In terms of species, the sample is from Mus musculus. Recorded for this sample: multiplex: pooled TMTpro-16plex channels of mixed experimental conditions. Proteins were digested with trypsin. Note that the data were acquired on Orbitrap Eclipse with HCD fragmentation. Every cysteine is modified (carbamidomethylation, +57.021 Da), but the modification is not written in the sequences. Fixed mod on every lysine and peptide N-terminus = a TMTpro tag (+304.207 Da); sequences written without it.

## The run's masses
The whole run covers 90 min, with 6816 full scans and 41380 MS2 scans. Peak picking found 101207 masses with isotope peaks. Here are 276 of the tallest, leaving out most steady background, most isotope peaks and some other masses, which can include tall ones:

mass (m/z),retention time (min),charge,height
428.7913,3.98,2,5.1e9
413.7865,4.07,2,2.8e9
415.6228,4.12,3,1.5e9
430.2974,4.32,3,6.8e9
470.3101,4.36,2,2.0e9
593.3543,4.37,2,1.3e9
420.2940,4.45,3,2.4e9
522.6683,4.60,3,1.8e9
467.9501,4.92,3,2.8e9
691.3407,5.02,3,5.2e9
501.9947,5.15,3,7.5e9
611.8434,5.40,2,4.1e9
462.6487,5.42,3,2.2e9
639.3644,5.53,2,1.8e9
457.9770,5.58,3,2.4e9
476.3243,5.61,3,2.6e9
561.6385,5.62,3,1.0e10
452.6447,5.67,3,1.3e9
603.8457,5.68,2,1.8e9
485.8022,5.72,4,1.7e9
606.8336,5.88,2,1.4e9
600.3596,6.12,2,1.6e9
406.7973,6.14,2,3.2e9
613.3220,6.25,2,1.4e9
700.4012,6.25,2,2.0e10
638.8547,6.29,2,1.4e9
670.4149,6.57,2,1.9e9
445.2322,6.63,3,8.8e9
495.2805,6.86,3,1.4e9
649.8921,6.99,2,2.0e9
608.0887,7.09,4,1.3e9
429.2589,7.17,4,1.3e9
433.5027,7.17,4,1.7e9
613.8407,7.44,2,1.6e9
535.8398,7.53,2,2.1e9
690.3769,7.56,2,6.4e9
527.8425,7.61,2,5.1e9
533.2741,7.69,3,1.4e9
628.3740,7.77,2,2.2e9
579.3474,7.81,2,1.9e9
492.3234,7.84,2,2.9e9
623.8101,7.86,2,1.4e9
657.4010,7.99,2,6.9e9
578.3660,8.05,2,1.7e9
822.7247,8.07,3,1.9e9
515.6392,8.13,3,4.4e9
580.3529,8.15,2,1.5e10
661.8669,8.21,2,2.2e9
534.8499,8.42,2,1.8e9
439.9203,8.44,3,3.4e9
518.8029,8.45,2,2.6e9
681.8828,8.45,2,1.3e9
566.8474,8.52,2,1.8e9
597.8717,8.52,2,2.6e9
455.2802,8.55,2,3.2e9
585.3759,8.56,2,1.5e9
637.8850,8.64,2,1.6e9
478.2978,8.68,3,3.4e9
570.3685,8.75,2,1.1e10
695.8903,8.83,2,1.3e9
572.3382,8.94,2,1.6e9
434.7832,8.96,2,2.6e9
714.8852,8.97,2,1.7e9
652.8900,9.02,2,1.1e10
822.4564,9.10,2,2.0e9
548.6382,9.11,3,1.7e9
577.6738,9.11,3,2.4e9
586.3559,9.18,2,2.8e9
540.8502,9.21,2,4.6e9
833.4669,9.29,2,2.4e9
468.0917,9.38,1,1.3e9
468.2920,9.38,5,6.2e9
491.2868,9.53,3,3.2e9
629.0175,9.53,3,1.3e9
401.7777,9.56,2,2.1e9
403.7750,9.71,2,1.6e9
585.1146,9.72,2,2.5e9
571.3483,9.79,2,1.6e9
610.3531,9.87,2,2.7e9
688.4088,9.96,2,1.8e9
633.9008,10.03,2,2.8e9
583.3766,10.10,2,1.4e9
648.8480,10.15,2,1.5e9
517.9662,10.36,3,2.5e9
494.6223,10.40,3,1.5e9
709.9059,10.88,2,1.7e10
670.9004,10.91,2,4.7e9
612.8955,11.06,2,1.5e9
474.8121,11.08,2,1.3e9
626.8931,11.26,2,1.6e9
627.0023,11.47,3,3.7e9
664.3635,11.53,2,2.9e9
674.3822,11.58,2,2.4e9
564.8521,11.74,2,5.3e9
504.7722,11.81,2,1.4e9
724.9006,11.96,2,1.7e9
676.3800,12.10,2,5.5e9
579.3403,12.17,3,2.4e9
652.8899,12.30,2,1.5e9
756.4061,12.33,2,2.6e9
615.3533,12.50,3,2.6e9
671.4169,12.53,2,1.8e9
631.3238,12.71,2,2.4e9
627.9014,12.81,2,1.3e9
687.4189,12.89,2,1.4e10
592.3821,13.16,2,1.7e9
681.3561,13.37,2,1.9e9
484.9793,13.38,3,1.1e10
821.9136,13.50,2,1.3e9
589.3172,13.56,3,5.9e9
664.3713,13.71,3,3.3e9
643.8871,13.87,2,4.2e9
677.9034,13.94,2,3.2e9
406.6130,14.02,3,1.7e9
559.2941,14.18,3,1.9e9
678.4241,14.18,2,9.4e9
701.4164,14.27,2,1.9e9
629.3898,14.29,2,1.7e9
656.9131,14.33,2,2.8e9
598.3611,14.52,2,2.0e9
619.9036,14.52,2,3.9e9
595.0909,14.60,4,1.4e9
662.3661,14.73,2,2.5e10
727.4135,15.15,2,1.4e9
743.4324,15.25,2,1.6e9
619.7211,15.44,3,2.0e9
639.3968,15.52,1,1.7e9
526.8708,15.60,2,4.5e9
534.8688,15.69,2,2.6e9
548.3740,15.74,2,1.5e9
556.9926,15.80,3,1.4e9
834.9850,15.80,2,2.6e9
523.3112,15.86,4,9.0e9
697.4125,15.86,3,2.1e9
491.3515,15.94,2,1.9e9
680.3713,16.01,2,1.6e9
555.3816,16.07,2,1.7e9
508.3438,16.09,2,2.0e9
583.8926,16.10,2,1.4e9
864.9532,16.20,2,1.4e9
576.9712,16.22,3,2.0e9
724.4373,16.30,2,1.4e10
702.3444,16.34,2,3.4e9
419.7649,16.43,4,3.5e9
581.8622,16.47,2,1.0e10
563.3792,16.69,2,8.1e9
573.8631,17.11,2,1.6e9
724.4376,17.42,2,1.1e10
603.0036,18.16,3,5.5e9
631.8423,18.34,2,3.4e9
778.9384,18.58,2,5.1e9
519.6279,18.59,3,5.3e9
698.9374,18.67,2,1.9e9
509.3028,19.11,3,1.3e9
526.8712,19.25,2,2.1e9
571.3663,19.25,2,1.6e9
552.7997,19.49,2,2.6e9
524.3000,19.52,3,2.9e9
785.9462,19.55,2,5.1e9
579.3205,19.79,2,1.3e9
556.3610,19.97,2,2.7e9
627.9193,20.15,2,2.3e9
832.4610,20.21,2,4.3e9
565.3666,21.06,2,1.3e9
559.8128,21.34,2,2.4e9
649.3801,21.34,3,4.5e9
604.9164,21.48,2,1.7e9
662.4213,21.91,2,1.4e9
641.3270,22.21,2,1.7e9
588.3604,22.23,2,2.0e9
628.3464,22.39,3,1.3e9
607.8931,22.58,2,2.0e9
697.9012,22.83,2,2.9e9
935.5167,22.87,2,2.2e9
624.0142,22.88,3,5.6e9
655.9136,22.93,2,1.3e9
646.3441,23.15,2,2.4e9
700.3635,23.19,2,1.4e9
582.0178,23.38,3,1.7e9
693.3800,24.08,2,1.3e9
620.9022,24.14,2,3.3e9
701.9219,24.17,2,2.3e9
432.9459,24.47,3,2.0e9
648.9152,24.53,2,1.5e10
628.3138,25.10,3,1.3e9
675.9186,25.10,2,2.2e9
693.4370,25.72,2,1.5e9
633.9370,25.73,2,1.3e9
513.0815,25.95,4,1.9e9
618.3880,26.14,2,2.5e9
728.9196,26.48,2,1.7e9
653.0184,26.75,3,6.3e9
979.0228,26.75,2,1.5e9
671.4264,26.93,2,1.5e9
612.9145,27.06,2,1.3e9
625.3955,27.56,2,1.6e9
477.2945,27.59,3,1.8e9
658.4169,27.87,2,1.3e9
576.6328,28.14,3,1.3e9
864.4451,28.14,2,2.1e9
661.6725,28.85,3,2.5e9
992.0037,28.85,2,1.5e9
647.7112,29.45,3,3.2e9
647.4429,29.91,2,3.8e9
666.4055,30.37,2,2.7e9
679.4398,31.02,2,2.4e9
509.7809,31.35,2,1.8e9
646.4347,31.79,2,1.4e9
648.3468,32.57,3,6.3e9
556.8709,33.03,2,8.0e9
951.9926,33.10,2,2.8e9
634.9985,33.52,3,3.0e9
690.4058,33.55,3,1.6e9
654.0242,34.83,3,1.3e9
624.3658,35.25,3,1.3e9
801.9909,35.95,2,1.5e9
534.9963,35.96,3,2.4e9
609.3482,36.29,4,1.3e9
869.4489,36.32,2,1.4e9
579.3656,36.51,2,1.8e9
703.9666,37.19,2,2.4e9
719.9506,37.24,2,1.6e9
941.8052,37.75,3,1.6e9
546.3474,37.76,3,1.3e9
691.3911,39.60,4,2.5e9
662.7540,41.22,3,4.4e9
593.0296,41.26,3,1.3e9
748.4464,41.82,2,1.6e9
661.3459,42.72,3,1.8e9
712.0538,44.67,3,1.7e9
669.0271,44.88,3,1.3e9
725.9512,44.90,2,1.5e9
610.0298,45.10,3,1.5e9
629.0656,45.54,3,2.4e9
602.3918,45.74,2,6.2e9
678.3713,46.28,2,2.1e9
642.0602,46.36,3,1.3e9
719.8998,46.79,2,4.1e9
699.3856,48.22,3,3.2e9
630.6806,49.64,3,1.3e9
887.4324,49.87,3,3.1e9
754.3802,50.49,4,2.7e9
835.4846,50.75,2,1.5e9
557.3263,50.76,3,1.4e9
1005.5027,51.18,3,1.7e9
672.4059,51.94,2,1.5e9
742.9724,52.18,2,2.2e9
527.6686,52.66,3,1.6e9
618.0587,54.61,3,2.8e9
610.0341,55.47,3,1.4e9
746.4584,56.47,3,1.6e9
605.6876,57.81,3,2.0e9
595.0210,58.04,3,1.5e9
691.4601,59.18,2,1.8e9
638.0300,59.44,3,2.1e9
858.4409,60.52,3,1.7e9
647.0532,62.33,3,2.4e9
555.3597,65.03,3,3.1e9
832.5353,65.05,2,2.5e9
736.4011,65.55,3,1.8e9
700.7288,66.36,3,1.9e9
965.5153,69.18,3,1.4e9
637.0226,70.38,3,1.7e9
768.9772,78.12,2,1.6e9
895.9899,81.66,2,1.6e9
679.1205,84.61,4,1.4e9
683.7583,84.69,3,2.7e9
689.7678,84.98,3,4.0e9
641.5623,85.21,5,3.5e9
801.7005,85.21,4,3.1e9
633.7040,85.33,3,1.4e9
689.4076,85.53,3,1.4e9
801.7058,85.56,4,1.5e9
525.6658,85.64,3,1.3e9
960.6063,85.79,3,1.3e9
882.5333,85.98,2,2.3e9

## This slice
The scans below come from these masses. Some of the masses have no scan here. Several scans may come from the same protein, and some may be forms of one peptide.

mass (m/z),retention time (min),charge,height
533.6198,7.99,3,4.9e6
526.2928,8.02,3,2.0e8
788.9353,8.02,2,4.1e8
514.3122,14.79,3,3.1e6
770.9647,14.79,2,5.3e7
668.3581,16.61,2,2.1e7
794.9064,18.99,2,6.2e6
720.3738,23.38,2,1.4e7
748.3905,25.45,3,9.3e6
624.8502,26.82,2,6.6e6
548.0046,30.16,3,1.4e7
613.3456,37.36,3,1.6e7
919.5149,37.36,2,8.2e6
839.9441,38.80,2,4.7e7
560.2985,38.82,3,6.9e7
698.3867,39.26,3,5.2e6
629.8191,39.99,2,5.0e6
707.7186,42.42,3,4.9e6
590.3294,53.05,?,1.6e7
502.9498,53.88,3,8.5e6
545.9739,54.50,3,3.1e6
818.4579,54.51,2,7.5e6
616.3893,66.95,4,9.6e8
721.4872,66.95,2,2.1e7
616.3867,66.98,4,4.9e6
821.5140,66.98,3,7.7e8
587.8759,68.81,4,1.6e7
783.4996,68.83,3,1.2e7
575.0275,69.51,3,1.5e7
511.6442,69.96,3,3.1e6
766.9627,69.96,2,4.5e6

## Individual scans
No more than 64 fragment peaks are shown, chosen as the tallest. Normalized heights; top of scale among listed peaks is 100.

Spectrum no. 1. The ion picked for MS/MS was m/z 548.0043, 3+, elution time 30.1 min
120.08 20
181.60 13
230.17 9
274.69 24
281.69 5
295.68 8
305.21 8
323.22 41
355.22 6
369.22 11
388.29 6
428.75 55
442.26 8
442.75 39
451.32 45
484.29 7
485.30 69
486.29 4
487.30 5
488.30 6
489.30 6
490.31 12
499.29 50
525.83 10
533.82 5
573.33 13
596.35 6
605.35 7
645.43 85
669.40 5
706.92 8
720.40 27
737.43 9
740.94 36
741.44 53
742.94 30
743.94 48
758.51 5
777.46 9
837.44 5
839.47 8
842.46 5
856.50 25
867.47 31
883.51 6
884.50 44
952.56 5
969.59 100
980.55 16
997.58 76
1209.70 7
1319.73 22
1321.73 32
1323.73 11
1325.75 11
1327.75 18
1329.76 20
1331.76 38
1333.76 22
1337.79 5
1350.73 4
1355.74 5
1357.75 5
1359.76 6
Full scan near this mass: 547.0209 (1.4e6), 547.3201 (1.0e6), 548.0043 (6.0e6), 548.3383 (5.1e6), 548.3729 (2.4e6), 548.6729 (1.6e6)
Interpreted peaks: 120.08: imm(F) | 274.69: y2 2+ | 295.68: b2 2+ | 305.21: whole tag | 323.22: y3 2+ | 369.22: b3 2+ | 442.75: b4 2+ | 451.32: y1 | 499.29: b5 2+ | 573.33: b2-NH3 | 596.35: b7 2+ | 645.43: y3 | 720.40: b3-NH3 | 737.43: b3 | 758.51: y4 | 856.50: a4 | 867.47: b4-NH3 | 884.50: b4 | 969.59: a5 | 980.55: b5-NH3 | 997.58: b5
Likeliest peptide: REFFLPPK 0.99
From: Myoferlin (Myof, Q69ZN7)

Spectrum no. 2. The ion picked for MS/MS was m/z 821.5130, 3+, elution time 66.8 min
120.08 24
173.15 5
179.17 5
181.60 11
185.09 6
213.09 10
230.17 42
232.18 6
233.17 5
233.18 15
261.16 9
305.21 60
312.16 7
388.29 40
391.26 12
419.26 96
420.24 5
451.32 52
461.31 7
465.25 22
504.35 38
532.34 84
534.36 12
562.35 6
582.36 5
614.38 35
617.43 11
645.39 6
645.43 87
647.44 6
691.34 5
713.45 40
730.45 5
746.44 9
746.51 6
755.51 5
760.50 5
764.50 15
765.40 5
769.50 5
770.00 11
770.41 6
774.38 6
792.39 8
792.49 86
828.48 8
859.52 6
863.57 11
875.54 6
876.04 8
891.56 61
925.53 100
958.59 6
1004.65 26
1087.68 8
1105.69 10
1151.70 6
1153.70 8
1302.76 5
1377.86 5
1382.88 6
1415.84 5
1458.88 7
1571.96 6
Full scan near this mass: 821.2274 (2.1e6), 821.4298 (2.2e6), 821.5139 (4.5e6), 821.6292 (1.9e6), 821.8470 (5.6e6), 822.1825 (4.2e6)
Interpreted peaks: 120.08: imm(F) | 185.09: int PD-CO | 213.09: int PD | 233.17: int LF-CO | 261.16: int LF | 305.21: whole tag | 312.16: int PDV | 391.26: a1 | 419.26: b1 | 451.32: y1 | 504.35: a2 | 532.34: b2 | 534.36: int TK | 614.38: y2 | 617.43: a3 | 645.39: int KPD | 645.43: b3 | 647.44: int ITK | 713.45: y3 | 746.44: int TKPD | 746.51: int VITK | 760.50: b8-H2O 2+ | 764.50: a4 | 769.50: b8 2+ | 792.49: b4 | 828.48: y4 | 863.57: a5 | 875.54: b10 2+ | 876.04: b10 2+ 13C | 891.56: b5 | 925.53: y5 | 1004.65: b6 | 1087.68: b7-H2O | 1105.69: b7 | 1458.88: y7 | 1571.96: y8
Likeliest peptide: NILFVITKPDVYK 0.99
From: Nascent polypeptide-associated complex subunit alpha (Naca, Q60817)

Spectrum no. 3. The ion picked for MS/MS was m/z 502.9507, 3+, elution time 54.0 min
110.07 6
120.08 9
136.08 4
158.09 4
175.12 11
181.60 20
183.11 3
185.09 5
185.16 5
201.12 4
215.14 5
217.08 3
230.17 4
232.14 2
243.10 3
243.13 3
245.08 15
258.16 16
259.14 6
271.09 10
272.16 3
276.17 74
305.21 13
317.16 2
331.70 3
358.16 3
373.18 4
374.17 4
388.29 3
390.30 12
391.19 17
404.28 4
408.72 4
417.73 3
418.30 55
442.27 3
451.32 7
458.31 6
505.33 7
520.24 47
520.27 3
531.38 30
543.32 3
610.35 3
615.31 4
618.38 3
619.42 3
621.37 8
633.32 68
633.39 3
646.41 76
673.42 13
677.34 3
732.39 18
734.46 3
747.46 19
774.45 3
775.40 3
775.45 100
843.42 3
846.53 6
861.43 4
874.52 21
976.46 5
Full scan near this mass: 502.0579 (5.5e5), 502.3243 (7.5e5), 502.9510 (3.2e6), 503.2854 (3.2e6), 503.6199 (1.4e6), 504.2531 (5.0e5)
Interpreted peaks: 158.09: y1-NH3 | 175.12: y1 | 215.14: int IE-CO | 217.08: int DT | 243.13: int IE | 245.08: int DE | 258.16: y2-H2O | 259.14: y2-NH3 | 276.17: y2 | 305.21: whole tag | 317.16: y5 2+ | 358.16: int IDE | 373.18: y3-H2O | 374.17: y3-NH3 | 390.30: a1 | 391.19: y3 | 418.30: b1 | 520.24: y4 | 531.38: b2 | 615.31: y5-H2O | 633.32: y5 | 646.41: b3 | 732.39: y6 | 747.46: a4 | 775.45: b4 | 843.42: y7-H2O | 846.53: a5 | 861.43: y7 | 874.52: b5 | 976.46: y8
Likeliest peptide: LIDEVIEDTR 0.99
From: Myoferlin (Myof, Q69ZN7)

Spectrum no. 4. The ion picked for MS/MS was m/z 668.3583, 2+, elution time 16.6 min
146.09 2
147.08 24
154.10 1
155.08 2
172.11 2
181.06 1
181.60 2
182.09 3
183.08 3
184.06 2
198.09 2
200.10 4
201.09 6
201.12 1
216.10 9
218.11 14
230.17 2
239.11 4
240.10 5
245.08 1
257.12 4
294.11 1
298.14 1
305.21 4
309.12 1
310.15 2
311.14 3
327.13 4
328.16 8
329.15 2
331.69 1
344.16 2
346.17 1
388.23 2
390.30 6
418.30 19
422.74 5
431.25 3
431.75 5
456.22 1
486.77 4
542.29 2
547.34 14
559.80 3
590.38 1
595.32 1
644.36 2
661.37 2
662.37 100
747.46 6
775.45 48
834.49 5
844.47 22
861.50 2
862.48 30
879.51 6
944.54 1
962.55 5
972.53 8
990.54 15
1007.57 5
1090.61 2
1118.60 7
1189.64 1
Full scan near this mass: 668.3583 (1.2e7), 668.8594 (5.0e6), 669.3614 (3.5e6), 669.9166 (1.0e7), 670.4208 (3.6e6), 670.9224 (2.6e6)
Interpreted peaks: 147.08: y1 | 198.09: int SQ-H2O | 200.10: y2-H2O | 201.09: y2-NH3 | 201.12: int LS | 216.10: int SQ | 218.11: y2 | 245.08: int ED | 257.12: int QQ | 305.21: whole tag | 328.16: y3-H2O | 329.15: y3-NH3 | 344.16: int SQQ | 346.17: y3 | 390.30: a1 | 418.30: b1 | 456.22: y4-H2O | 547.34: b2 | 644.36: b3-H2O | 662.37: b3 | 747.46: a4 | 775.45: b4 | 834.49: a5 | 844.47: b5-H2O | 862.48: b5 | 962.55: a6 | 972.53: b6-H2O | 990.54: b6 | 1090.61: a7 | 1118.60: b7 | 1189.64: b8
Likeliest peptide: IEDLSQQAQ 0.99
From: Nascent polypeptide-associated complex subunit alpha (Naca, Q60817)

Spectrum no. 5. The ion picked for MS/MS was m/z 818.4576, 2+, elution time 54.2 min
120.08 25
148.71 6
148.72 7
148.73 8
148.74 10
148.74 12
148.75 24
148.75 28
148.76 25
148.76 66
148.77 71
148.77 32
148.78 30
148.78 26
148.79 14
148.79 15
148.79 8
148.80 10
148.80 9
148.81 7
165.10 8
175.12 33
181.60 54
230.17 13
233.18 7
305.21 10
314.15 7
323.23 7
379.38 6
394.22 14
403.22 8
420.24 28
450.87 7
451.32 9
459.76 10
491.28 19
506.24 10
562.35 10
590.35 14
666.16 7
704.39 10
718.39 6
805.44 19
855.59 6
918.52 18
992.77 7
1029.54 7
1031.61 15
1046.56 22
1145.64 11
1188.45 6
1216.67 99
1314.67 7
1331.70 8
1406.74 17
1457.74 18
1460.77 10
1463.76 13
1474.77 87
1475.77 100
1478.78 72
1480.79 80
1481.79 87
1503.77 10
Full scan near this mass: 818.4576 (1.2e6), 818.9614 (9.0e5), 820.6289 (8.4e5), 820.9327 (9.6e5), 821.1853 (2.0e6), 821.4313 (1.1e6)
Interpreted peaks: 175.12: y1 | 305.21: whole tag | 420.24: b1 | 491.28: b2 | 506.24: y4 | 562.35: a3 | 590.35: b3 | 704.39: b4 | 718.39: y6 | 805.44: b5 | 918.52: b6 | 1029.54: y9-NH3 | 1031.61: b7 | 1046.56: y9 | 1145.64: y10 | 1216.67: y11
Likeliest peptide: DAVNTLLVMAER 0.99
From: Myoferlin (Myof, Q69ZN7)

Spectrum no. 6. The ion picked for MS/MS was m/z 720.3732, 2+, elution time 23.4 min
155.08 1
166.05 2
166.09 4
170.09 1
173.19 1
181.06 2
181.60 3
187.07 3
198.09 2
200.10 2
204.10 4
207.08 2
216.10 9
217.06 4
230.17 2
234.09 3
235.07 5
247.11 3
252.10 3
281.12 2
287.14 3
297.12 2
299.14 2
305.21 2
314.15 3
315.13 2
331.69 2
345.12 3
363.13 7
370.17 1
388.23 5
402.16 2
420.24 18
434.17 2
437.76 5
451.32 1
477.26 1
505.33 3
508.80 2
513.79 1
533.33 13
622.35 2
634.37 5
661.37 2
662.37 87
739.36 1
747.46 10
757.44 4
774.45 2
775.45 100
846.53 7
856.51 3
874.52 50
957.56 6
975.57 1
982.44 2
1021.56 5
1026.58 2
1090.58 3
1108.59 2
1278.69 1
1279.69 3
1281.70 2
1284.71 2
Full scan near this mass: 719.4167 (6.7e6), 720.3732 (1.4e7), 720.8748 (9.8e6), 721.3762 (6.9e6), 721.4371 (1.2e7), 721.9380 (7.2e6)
Interpreted peaks: 187.07: y2-NH3 | 198.09: int SQ-H2O | 200.10: int QA | 204.10: y2 | 207.08: int M(ox)S-CO | 216.10: int SQ | 217.06: int M(ox)S-H2O | 235.07: int M(ox)S | 247.11: int VM(ox) | 287.14: int SQA | 305.21: whole tag | 314.15: y3-H2O | 315.13: y3-NH3 | 345.12: int M(ox)SQ-H2O | 363.13: int M(ox)SQ | 402.16: y4-NH3 | 420.24: b1 | 434.17: int M(ox)SQA | 505.33: a2 | 533.33: b2 | 634.37: a3 | 662.37: b3 | 747.46: a4 | 757.44: b4-H2O | 775.45: b4 | 846.53: a5 | 856.51: b5-H2O | 874.52: b5 | 957.56: b6-CH4SO | 1021.56: b6 | 1090.58: b7-H2O | 1108.59: b7
Likeliest peptide: DIELVM(ox)SQAN 0.99
From: Nascent polypeptide-associated complex subunit alpha (Naca, Q60817)

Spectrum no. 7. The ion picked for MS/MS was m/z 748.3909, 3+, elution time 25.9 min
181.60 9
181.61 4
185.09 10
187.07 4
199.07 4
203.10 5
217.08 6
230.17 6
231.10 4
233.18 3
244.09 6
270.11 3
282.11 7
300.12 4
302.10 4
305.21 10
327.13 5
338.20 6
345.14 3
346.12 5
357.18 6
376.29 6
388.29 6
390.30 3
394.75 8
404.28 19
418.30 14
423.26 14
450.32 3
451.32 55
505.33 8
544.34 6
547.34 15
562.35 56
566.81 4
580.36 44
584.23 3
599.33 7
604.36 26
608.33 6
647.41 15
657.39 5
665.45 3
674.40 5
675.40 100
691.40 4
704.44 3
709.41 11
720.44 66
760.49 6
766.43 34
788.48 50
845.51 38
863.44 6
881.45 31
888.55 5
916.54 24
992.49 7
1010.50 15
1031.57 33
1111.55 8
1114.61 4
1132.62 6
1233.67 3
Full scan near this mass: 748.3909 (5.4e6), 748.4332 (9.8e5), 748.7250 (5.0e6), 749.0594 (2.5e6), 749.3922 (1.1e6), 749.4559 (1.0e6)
Interpreted peaks: 185.09: int TT-H2O | 187.07: int EG | 199.07: int DT-H2O | 203.10: int TT | 217.08: int DT | 231.10: int TE | 244.09: int GAD | 302.10: int EDG | 305.21: whole tag | 345.14: int GADT | 346.12: int TED | 357.18: int LGAD | 390.30: a1 | 418.30: b1 | 451.32: y1 | 547.34: b2 | 562.35: y2-H2O | 580.36: y2 | 604.36: b3 | 647.41: a4 | 657.39: b4-H2O | 675.40: b4 | 691.40: y3-H2O | 709.41: y3 | 760.49: a5 | 766.43: y4 | 788.48: b5 | 845.51: b6 | 863.44: y5-H2O | 881.45: y5 | 888.55: a7 | 916.54: b7 | 992.49: y6-H2O | 1010.50: y6 | 1031.57: b8 | 1111.55: y7 | 1114.61: b9-H2O | 1132.62: b9 | 1233.67: b10
Likeliest peptide: LEGALGADTTEDGEEK 0.99
From: Myoferlin (Myof, Q69ZN7)

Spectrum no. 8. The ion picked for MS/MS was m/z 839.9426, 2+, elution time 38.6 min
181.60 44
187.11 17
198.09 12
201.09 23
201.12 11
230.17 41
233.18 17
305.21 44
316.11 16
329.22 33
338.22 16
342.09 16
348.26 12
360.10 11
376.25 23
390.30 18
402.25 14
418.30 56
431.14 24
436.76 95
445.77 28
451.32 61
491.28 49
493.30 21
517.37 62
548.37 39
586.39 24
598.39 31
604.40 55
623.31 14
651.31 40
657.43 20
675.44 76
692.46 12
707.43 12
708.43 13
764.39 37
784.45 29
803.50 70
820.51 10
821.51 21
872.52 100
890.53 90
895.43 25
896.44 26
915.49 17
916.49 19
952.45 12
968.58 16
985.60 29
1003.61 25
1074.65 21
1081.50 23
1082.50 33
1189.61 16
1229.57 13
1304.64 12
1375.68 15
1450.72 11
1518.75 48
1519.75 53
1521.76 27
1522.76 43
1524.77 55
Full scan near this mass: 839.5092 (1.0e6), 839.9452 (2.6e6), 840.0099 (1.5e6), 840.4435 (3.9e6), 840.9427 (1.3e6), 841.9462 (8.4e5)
Interpreted peaks: 305.21: whole tag | 348.26: a1 | 376.25: b1 | 451.32: y1 | 491.28: b2 | 598.39: y2 | 623.31: a3 | 651.31: b3 | 764.39: b4 | 784.45: y4 | 895.43: b5 | 896.44: b5 13C | 915.49: y5 | 916.49: y5 13C | 952.45: b6 | 1081.50: b7
Likeliest peptide: ADCLMGEFK 0.99
From: Myoferlin (Myof, Q69ZN7)

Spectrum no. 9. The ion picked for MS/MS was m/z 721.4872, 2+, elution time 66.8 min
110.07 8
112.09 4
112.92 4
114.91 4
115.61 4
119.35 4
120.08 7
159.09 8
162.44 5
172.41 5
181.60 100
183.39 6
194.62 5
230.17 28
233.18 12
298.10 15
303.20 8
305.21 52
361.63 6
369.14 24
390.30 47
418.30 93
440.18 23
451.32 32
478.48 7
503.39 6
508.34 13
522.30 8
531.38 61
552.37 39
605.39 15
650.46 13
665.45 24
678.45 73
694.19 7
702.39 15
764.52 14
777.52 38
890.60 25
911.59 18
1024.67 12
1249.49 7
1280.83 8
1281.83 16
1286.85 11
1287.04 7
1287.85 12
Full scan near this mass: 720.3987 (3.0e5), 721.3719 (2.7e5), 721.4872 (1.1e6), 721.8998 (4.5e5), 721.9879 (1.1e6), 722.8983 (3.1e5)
Interpreted peaks: 120.08: imm(F) | 305.21: whole tag | 390.30: a1 | 418.30: b1 | 451.32: y1 | 503.39: a2 | 531.38: b2 | 552.37: y2 | 650.46: a3 | 665.45: y3 | 678.45: b3 | 764.52: y4 | 777.52: b4 | 890.60: b5 | 911.59: y5 | 1024.67: y6
Likeliest peptide: LIFVLTK 0.50; ILFVITK 0.50
The I/L forms fit the peaks equally well.
From: Nascent polypeptide-associated complex subunit alpha (Naca, Q60817) (or a close relative)

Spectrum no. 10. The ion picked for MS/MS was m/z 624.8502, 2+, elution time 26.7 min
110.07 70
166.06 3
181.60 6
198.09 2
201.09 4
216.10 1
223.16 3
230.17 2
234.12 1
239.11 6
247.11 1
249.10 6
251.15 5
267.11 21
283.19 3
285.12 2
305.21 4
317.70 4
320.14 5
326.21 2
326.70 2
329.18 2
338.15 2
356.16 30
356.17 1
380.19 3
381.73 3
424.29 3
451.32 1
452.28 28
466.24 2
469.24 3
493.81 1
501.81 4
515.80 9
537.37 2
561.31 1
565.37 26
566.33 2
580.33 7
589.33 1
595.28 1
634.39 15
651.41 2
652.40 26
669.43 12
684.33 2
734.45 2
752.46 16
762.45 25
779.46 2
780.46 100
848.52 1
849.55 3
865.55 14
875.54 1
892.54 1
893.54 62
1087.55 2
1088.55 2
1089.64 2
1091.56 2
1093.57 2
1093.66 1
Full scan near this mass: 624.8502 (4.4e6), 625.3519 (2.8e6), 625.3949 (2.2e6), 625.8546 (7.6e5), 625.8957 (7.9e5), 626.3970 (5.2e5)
Interpreted peaks: 110.07: imm(H) | 198.09: int SQ-H2O | 201.09: y2-H2O | 216.10: int SQ | 223.16: int IH-CO | 239.11: int HE-CO | 249.10: int HE-H2O | 251.15: int IH | 267.11: int HE | 305.21: whole tag | 329.18: int LSQ | 338.15: y3-H2O | 356.16: y3 | 380.19: int IHE | 424.29: a1 | 452.28: b1 | 466.24: int SQIH | 469.24: y4 | 515.80: b6 2+ | 537.37: a2 | 565.37: b2 | 580.33: b7 2+ | 634.39: b3-H2O | 652.40: b3 | 684.33: y6 | 752.46: a4 | 762.45: b4-H2O | 780.46: b4 | 865.55: a5 | 875.54: b5-H2O | 893.54: b5
Likeliest peptide: FLSQIHEA 0.99
From: Myoferlin (Myof, Q69ZN7)

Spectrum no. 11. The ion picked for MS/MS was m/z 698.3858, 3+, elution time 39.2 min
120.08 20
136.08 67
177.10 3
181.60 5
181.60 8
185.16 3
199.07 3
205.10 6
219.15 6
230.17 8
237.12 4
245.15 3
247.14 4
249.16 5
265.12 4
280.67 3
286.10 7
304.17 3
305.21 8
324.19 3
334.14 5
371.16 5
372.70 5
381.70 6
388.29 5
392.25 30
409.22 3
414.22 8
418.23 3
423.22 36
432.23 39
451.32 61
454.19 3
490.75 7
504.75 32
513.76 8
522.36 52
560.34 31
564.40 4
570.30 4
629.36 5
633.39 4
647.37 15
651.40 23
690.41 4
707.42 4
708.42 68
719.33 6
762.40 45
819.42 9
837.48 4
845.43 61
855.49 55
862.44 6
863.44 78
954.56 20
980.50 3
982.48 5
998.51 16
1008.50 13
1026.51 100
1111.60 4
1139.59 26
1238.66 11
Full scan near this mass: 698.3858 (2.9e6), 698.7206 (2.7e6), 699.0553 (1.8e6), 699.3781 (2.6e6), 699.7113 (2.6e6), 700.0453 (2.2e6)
Interpreted peaks: 120.08: imm(F) | 136.08: imm(Y) | 177.10: int FG-CO | 205.10: int FG | 219.15: int VF-CO | 237.12: int TY-CO | 247.14: int VF | 265.12: int TY | 304.17: int VFG | 305.21: whole tag | 334.14: int FGE | 371.16: int PASD | 392.25: b1 | 451.32: y1 | 522.36: y2 | 560.34: b3 | 629.36: b4-H2O | 633.39: y3-H2O | 647.37: b4 | 651.40: y3 | 690.41: y4-H2O | 708.42: y4 | 762.40: b5 | 837.48: y5-H2O | 845.43: b6-H2O | 855.49: y5 | 863.44: b6 | 954.56: y6 | 998.51: a7 | 1008.50: b7-H2O | 1026.51: b7 | 1111.60: a8 | 1139.59: b8 | 1238.66: b9
Likeliest peptide: SPASDTYIVFGEAK 0.99
From: Nascent polypeptide-associated complex subunit alpha (Naca, Q60817)

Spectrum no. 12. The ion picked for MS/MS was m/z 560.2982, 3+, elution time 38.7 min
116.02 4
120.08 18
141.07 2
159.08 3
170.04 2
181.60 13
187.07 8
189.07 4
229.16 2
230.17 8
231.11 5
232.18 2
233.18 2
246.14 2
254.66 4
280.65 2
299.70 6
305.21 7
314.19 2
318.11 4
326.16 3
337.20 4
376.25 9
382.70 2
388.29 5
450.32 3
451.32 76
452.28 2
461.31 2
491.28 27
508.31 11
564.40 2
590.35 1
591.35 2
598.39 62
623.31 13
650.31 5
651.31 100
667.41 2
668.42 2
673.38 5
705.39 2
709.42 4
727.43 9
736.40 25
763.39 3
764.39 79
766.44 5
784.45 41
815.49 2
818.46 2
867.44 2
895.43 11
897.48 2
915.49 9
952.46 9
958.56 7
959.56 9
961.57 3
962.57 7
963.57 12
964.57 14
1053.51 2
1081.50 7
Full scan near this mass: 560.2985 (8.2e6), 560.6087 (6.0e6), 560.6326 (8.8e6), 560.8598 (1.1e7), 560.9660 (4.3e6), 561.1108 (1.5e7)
Same neutral mass as scan 8, in a different charge state and at about the same time. The peaks in common include that scan's b4, b5, b6, b7, y1, y2, y4 and y5.
Interpreted peaks: 120.08: imm(F) | 159.08: int GE-CO | 187.07: int GE | 189.07: int MG | 299.70: y2 2+ | 305.21: whole tag | 318.11: int MGE | 376.25: b1 | 451.32: y1 | 491.28: b2 | 598.39: y2 | 623.31: a3 | 651.31: b3 | 709.42: y3-H2O | 727.43: y3 | 736.40: a4 | 764.39: b4 | 766.44: y4-H2O | 784.45: y4 | 867.44: a5 | 895.43: b5 | 897.48: y5-H2O | 915.49: y5 | 952.46: b6 | 1053.51: a7 | 1081.50: b7
Likeliest peptide: ADCLMGEFK 0.99
From: Myoferlin (Myof, Q69ZN7)

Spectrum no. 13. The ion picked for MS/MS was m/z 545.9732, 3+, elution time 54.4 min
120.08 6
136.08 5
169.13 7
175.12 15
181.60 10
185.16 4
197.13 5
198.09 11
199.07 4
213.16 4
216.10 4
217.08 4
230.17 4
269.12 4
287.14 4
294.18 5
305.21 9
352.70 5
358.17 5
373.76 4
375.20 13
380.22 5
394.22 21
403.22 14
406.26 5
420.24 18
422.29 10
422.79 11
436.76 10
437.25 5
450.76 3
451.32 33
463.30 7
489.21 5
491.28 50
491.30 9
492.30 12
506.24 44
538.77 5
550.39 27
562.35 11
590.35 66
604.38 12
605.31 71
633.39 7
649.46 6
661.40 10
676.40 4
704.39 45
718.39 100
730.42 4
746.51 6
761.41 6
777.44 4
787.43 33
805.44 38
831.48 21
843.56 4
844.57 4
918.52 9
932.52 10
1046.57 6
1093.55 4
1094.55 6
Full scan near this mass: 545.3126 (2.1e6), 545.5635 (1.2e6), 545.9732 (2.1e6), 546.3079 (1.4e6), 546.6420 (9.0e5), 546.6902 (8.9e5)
The same neutral mass as scan 5, at another charge and at about the same time. The peaks in common include that scan's b3, b4, b5, b6, y1, y4, y6 and y9.
Interpreted peaks: 175.12: y1 | 185.16: int LV-CO | 198.09: int NT-H2O | 213.16: int LV | 216.10: int NT | 287.14: y2-NH3 | 305.21: whole tag | 358.17: y3-NH3 | 375.20: y3 | 420.24: b1 | 489.21: y4-NH3 | 491.28: b2 | 506.24: y4 | 562.35: a3 | 590.35: b3 | 605.31: y5 | 676.40: a4 | 704.39: b4 | 718.39: y6 | 777.44: a5 | 787.43: b5-H2O | 805.44: b5 | 831.48: y7 | 918.52: b6 | 932.52: y8 | 1046.57: y9
Likeliest peptide: DAVNTLLVMAER 0.99
From: Myoferlin (Myof, Q69ZN7)

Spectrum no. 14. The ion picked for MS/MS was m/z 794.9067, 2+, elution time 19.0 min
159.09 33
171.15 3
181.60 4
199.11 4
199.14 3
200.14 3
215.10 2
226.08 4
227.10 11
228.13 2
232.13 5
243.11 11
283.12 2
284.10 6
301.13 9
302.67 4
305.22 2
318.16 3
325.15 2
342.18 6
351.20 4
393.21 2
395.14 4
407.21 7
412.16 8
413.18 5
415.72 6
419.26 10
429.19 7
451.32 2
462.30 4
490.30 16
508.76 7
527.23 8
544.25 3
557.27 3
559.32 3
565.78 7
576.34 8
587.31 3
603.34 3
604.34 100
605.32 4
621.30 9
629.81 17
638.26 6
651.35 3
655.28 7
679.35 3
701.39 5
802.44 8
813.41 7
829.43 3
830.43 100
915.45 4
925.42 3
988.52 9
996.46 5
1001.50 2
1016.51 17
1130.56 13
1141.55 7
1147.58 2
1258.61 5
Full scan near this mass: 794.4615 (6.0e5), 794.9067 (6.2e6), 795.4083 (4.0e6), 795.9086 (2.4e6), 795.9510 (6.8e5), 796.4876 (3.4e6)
Interpreted peaks: 159.09: imm(W) | 171.15: int VV-CO | 199.11: int PE-CO | 199.14: int VV | 200.14: int QV-CO | 215.10: y2-NH3 | 227.10: int PE | 228.13: int QV | 232.13: y2 | 243.11: int NQ | 301.13: int WN | 305.22: whole tag | 342.18: int NQV | 413.18: int PEW | 419.26: b1 | 429.19: int WNQ | 462.30: a2 | 490.30: b2 | 527.23: int NPEW | 576.34: a3 | 587.31: b3-NH3 | 604.34: b3 | 655.28: int PEWNQ | 701.39: b4 | 802.44: a5 | 813.41: b5-NH3 | 830.43: b5 | 988.52: a6 | 1016.51: b6 | 1130.56: b7 | 1258.61: b8
Likeliest peptide: NANPEWNQVVN 0.99
From: Myoferlin (Myof, Q69ZN7)

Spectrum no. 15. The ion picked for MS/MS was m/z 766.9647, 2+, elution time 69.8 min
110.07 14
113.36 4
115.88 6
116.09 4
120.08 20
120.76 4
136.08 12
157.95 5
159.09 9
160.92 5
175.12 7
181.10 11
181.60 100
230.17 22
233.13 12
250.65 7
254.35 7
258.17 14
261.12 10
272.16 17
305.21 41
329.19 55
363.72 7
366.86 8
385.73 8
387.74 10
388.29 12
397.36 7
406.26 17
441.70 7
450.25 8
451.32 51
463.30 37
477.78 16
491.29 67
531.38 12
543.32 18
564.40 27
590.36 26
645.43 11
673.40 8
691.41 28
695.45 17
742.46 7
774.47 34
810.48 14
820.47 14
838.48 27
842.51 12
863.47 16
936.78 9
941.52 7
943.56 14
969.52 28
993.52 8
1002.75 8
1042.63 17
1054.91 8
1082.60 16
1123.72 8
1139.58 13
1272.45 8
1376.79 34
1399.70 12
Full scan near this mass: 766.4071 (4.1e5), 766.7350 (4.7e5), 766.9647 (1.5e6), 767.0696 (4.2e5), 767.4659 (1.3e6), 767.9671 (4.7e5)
Interpreted peaks: 120.08: imm(F) | 159.09: imm(W) | 305.21: whole tag | 451.32: y1 | 463.30: a1 | 491.29: b1 | 564.40: y2 | 590.36: b2 | 673.40: b3-H2O | 691.41: b3 | 695.45: y3 | 810.48: a4 | 820.47: b4-H2O | 838.48: b4 | 842.51: y4 | 941.52: a5 | 943.56: y5 | 969.52: b5 | 1042.63: y6 | 1082.60: b6
Likeliest peptide: WVTFMLK 0.99
From: Myoferlin (Myof, Q69ZN7)

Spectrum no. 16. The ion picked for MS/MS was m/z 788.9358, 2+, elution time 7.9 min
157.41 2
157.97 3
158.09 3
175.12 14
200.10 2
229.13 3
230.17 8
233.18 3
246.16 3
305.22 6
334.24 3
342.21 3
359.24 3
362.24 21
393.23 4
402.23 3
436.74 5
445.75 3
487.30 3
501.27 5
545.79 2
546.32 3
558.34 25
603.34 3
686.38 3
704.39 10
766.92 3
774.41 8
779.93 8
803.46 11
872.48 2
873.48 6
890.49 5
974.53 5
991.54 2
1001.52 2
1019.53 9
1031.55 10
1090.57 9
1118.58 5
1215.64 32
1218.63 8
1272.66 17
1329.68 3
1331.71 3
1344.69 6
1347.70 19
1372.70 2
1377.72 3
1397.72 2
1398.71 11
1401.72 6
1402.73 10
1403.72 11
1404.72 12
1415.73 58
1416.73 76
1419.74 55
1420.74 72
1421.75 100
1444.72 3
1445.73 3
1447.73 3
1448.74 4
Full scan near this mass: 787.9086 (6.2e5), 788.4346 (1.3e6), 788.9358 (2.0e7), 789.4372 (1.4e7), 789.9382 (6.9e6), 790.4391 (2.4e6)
Interpreted peaks: 158.09: y1-NH3 | 175.12: y1 | 229.13: y2-NH3 | 246.16: y2 | 305.22: whole tag | 334.24: a1 | 342.21: y3-NH3 | 359.24: y3 | 362.24: b1 | 487.30: y4 | 546.32: b3 | 558.34: y5 | 603.34: b4 | 686.38: b5-H2O | 704.39: b5 | 774.41: y7 | 779.93: parent-H2O 2+ | 803.46: b6 | 872.48: b7-H2O | 873.48: y8 | 890.49: b7 | 974.53: y9 | 991.54: a8 | 1001.52: b8-H2O | 1019.53: b8 | 1031.55: y10 | 1090.57: b9 | 1118.58: y11 | 1215.64: y12 | 1218.63: b10 | 1331.71: b11
Likeliest peptide: GPSGTVSEAQLAR 0.99
From: Myoferlin (Myof, Q69ZN7)

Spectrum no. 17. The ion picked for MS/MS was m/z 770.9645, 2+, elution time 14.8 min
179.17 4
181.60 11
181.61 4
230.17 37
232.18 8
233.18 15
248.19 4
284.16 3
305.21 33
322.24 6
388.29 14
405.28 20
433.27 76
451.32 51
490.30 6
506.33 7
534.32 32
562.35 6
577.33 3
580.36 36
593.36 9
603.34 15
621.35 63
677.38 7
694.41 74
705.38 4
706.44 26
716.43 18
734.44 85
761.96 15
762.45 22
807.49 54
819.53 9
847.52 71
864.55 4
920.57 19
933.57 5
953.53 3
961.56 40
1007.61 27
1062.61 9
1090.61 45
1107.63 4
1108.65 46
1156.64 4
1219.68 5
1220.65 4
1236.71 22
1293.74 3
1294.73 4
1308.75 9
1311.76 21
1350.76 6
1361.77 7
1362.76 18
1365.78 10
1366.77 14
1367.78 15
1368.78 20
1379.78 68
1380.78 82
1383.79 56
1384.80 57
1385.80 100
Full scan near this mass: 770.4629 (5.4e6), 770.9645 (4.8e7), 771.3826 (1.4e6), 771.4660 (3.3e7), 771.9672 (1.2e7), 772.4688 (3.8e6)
Interpreted peaks: 305.21: whole tag | 405.28: a1 | 433.27: b1 | 451.32: y1 | 506.33: a2 | 534.32: b2 | 562.35: y2-H2O | 580.36: y2 | 593.36: a3 | 603.34: b3-H2O | 621.35: b3 | 677.38: y3-NH3 | 694.41: y3 | 706.44: a4 | 716.43: b4-H2O | 734.44: b4 | 761.96: parent-H2O 2+ | 762.45: parent-NH3 2+ | 807.49: y4 | 819.53: a5 | 847.52: b5 | 920.57: y5 | 933.57: a6 | 961.56: b6 | 1007.61: y6 | 1062.61: a7 | 1090.61: b7 | 1108.65: y7
Likeliest peptide: QTSLLNEK 0.99
From: Myoferlin (Myof, Q69ZN7)

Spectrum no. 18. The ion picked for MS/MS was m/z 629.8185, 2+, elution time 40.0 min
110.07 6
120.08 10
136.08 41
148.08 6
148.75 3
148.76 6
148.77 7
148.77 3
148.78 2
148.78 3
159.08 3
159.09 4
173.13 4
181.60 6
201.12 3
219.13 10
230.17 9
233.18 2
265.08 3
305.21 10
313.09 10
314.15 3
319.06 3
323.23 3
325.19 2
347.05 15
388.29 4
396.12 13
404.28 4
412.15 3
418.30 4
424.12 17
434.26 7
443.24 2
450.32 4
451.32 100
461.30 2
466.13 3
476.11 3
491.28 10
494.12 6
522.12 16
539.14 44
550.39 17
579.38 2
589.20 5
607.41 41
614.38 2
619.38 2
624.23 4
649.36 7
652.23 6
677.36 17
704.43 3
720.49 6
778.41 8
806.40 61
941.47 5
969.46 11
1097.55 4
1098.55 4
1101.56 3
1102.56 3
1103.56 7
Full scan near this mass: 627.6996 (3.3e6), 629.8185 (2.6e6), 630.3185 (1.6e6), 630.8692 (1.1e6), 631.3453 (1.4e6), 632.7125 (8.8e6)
Interpreted peaks: 136.08: imm(Y) | 159.09: imm(W) | 201.12: y2-H2O | 219.13: y2 | 305.21: whole tag | 434.26: b1 | 491.28: b2 | 649.36: a3 | 677.36: b3 | 778.41: a4 | 806.40: b4 | 941.47: a5 | 969.46: b5
Likeliest peptide: EGWEYASL 0.95
From: Myoferlin (Myof, Q69ZN7) (or a close relative)

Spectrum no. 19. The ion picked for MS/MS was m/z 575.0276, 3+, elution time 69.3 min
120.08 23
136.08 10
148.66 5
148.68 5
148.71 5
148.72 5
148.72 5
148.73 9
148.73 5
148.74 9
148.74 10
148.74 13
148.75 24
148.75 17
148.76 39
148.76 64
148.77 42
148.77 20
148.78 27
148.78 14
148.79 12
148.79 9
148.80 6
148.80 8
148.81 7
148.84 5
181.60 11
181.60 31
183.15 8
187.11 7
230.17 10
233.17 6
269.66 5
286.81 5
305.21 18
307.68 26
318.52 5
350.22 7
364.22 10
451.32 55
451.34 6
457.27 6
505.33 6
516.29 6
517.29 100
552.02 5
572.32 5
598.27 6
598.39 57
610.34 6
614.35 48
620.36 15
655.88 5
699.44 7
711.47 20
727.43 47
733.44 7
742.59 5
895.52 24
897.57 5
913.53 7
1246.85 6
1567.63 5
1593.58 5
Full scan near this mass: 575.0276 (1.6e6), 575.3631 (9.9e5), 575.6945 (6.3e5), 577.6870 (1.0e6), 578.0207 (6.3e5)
Interpreted peaks: 120.08: imm(F) | 305.21: whole tag | 451.32: y1 | 517.29: b2 | 598.39: y2 | 614.35: b3 | 699.44: a4 | 711.47: y3 | 727.43: b4 | 895.52: b6-H2O | 897.57: y5 | 913.53: b6
Likeliest peptide: PDPIVSVIFK 0.99
From: Myoferlin (Myof, Q69ZN7)

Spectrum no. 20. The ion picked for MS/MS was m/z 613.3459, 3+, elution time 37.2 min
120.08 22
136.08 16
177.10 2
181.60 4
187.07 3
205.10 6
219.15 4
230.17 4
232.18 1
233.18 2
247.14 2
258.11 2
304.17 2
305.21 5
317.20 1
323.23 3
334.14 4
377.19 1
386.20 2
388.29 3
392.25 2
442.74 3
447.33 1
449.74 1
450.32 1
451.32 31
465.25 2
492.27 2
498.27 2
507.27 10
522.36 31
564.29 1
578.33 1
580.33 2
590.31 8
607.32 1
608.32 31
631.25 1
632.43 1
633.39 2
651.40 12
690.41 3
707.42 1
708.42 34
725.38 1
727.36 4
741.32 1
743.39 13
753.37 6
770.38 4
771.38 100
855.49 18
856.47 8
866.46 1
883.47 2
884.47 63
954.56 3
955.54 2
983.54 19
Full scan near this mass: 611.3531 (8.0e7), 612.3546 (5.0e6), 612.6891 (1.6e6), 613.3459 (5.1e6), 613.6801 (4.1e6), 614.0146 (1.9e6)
Relative to scan 11, the neutral mass is about 255.12 Da lighter. Shared peaks include that scan's b1, y1, y2, y3, y4, y5 and y6. Moved by the same mass: that scan's b5 to 507.27 (b2 here), b6 to 608.32 (b3 here), b7 to 771.38 (b4 here), b8 to 884.47 (b5 here), b9 to 983.54 (b6 here).
Interpreted peaks: 120.08: imm(F) | 136.08: imm(Y) | 177.10: int FG-CO | 187.07: int GE | 205.10: int FG | 219.15: int VF-CO | 247.14: int VF | 258.11: int GEA | 304.17: int VFG | 305.21: whole tag | 317.20: y3-H2O 2+ | 334.14: int FGE | 392.25: b1 | 451.32: y1 | 507.27: b2 | 522.36: y2 | 580.33: a3 | 590.31: b3-H2O | 608.32: b3 | 633.39: y3-H2O | 651.40: y3 | 690.41: y4-H2O | 708.42: y4 | 743.39: a4 | 753.37: b4-H2O | 771.38: b4 | 855.49: y5 | 856.47: a5 | 866.46: b5-H2O | 884.47: b5 | 954.56: y6 | 955.54: a6 | 983.54: b6
Likeliest peptide: SDTYIVFGEAK 0.99
From: Nascent polypeptide-associated complex subunit alpha (Naca, Q60817)

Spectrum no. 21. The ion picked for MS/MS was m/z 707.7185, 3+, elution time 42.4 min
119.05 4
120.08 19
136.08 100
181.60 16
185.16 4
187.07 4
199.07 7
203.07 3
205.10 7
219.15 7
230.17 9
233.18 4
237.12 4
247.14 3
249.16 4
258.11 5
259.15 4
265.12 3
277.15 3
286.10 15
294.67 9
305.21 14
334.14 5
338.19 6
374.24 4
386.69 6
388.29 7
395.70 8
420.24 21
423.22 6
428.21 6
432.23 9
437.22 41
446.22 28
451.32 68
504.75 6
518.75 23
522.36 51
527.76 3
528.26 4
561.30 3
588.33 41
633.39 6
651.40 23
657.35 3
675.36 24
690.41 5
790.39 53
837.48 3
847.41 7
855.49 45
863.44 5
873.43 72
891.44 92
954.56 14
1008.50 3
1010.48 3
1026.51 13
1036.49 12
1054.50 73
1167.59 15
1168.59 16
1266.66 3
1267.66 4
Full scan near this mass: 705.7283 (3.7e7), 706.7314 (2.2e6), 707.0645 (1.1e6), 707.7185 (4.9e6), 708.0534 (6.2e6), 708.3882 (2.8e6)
Compared with scan 11, this peptide measures about 28.00 Da heavier. Shared peaks include scan 11's y1, y2, y3, y5 and y6. Moved by the same mass: scan 11's b1 to 420.24, b3 to 588.33, b4 to 675.36, b5 to 790.39, b6 to 891.44.
Interpreted peaks: 120.08: imm(F) | 136.08: imm(Y) | 187.07: int GE | 203.07: int SD | 205.10: int FG | 219.15: int VF-CO | 237.12: int TY-CO | 247.14: int VF | 249.16: int YI-CO | 258.11: int GEA | 265.12: int TY | 277.15: int YI | 305.21: whole tag | 334.14: int FGE | 420.24: b1 | 451.32: y1 | 522.36: y2 | 588.33: b3 | 633.39: y3-H2O | 651.40: y3 | 657.35: b4-H2O | 675.36: b4 | 690.41: y4-H2O | 790.39: b5 | 837.48: y5-H2O | 855.49: y5 | 863.44: a6 | 873.43: b6-H2O | 891.44: b6 | 954.56: y6 | 1026.51: a7 | 1036.49: b7-H2O | 1054.50: b7 | 1167.59: b8 | 1168.59: b8 13C | 1266.66: b9
Likeliest peptide: S(fo)PASDTYIVFGEAK 0.90
From: Nascent polypeptide-associated complex subunit alpha (Naca, Q60817)

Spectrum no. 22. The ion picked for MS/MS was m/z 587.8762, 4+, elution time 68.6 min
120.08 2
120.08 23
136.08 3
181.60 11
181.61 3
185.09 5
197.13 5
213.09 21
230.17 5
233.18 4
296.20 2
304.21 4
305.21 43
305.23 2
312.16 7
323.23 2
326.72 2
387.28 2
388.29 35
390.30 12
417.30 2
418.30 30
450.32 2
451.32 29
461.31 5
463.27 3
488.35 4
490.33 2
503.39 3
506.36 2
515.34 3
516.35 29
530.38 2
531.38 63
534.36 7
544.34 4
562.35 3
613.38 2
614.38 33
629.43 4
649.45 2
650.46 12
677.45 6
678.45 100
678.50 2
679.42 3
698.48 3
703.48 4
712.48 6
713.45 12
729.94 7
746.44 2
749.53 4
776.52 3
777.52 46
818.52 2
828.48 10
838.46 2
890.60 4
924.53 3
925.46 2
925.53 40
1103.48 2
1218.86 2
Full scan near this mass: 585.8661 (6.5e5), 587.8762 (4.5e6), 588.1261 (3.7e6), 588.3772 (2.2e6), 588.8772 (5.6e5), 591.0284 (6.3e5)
Against scan 2, this peptide measures about 114.04 Da lighter. Recurring here: that scan's y1, y2, y3, y4 and y5. Shifted by that mass: scan 2's b2 to 418.30 (b1 here), b3 to 531.38 (b2 here), b4 to 678.45 (b3 here), b5 to 777.52 (b4 here), b6 to 890.60 (b5 here).
Interpreted peaks: 120.08: imm(F) | 136.08: imm(Y) | 185.09: int PD-CO | 213.09: int PD | 305.21: whole tag | 312.16: int PDV | 390.30: a1 | 418.30: b1 | 451.32: y1 | 463.27: y5 2+ | 503.39: a2 | 506.36: int TK-CO | 516.35: int TK-H2O | 531.38: b2 | 534.36: int TK | 614.38: y2 | 650.46: a3 | 678.45: b3 | 679.42: y6 2+ | 703.48: b7-H2O 2+ | 712.48: b7 2+ | 713.45: y3 | 729.94: y7 2+ | 746.44: int TKPD | 749.53: a4 | 777.52: b4 | 818.52: b9 2+ | 828.48: y4 | 890.60: b5 | 925.53: y5
Likeliest peptide: ILFVITKPDVYK 0.99
From: Nascent polypeptide-associated complex subunit alpha (Naca, Q60817)

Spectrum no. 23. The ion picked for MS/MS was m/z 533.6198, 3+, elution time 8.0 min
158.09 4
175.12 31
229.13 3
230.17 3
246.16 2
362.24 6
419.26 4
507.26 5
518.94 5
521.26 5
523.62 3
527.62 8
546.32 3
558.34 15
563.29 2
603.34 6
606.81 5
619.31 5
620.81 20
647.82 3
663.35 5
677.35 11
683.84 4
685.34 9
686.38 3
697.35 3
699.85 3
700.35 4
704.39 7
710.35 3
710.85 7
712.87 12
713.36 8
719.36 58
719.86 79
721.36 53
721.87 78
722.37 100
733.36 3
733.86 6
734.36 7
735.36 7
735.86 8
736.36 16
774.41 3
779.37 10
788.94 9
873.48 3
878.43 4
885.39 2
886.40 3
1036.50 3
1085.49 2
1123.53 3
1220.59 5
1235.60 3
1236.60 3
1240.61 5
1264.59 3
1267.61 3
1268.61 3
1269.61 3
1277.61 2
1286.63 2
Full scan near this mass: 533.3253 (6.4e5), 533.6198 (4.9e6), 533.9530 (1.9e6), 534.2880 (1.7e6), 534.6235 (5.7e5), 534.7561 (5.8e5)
Against scan 16, this peptide measures about 21.98 Da heavier. Recurring here: that scan's b1, b3, b4, b5, y1, y2 and y5. Moved by the same mass: that scan's b10 to 1240.61.
Interpreted peaks: 158.09: y1-NH3 | 175.12: y1 | 229.13: y2-NH3 | 246.16: y2 | 362.24: b1 | 527.62: parent-H2O 3+ | 546.32: b3 | 558.34: y5 | 603.34: b4 | 619.31: y12 2+ | 686.38: b5-H2O | 704.39: b5 | 779.37: y7-NH3 | 878.43: y8-NH3 | 1036.50: y10-NH3 | 1123.53: y11-NH3 | 1220.59: y12-NH3 | 1240.61: b10
Likeliest peptide: GPSGTVSEAQLAR, carrying a sodium ion in place of a proton (+21.982 Da) at an undetermined site 0.90
From: Myoferlin (Myof, Q69ZN7)

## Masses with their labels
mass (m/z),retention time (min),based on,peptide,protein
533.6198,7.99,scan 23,"GPSGTVSEAQLAR plus a sodium ion in place of a proton (+21.982 Da), site not determined",Myof
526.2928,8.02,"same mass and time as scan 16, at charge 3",GPSGTVSEAQLAR,Myof
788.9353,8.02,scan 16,GPSGTVSEAQLAR,Myof
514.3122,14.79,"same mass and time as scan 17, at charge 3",QTSLLNEK,Myof
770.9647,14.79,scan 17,QTSLLNEK,Myof
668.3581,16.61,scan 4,IEDLSQQAQ,Naca
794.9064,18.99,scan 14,NANPEWNQVVN,Myof
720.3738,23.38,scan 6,DIELVM(ox)SQAN,Naca
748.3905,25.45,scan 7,LEGALGADTTEDGEEK,Myof
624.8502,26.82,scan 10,FLSQIHEA,Myof
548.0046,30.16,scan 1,REFFLPPK,Myof
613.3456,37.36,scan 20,SDTYIVFGEAK,Naca
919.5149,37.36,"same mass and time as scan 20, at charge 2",SDTYIVFGEAK,Naca
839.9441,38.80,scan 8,ADCLMGEFK,Myof
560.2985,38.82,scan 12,ADCLMGEFK,Myof
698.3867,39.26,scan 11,SPASDTYIVFGEAK,Naca
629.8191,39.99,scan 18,EGWEYASL,Myof (or a close relative)
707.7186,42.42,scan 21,S(fo)PASDTYIVFGEAK,Naca
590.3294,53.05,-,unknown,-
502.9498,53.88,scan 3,LIDEVIEDTR,Myof
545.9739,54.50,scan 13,DAVNTLLVMAER,Myof
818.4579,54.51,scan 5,DAVNTLLVMAER,Myof
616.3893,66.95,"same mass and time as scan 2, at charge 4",NILFVITKPDVYK,Naca
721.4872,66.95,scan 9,LIFVLTK (I or L uncertain),Naca (or a close relative)
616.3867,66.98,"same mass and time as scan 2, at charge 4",NILFVITKPDVYK,Naca
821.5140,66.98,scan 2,NILFVITKPDVYK,Naca
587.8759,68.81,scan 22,ILFVITKPDVYK,Naca
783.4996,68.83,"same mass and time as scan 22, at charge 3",ILFVITKPDVYK,Naca
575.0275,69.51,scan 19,PDPIVSVIFK,Myof
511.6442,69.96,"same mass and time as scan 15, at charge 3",WVTFMLK,Myof
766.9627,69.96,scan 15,WVTFMLK,Myof

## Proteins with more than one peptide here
- Scans 1, 3, 5, 7, 8, 10, 12, 13, 14, 15, 16, 17, 18, 19 and 23: 12 peptides of Myoferlin (Myof, Q69ZN7). These scans cover residues 20-29, 103-110, 168-180, 273-281, 357-363, 416-426, 642-653, 681-690, 716-723, 883-890, 1036-1043 and 1081-1096 of its 2048 residues. 1 of the peptides could also come from a close relative.
- Scans 2, 4, 6, 9, 11, 20, 21 and 22: 7 peptides of Nascent polypeptide-associated complex subunit alpha (Naca, Q60817). These scans cover residues 101-136 and 180-189 of its 215 residues. 1 of the peptides could also come from a close relative.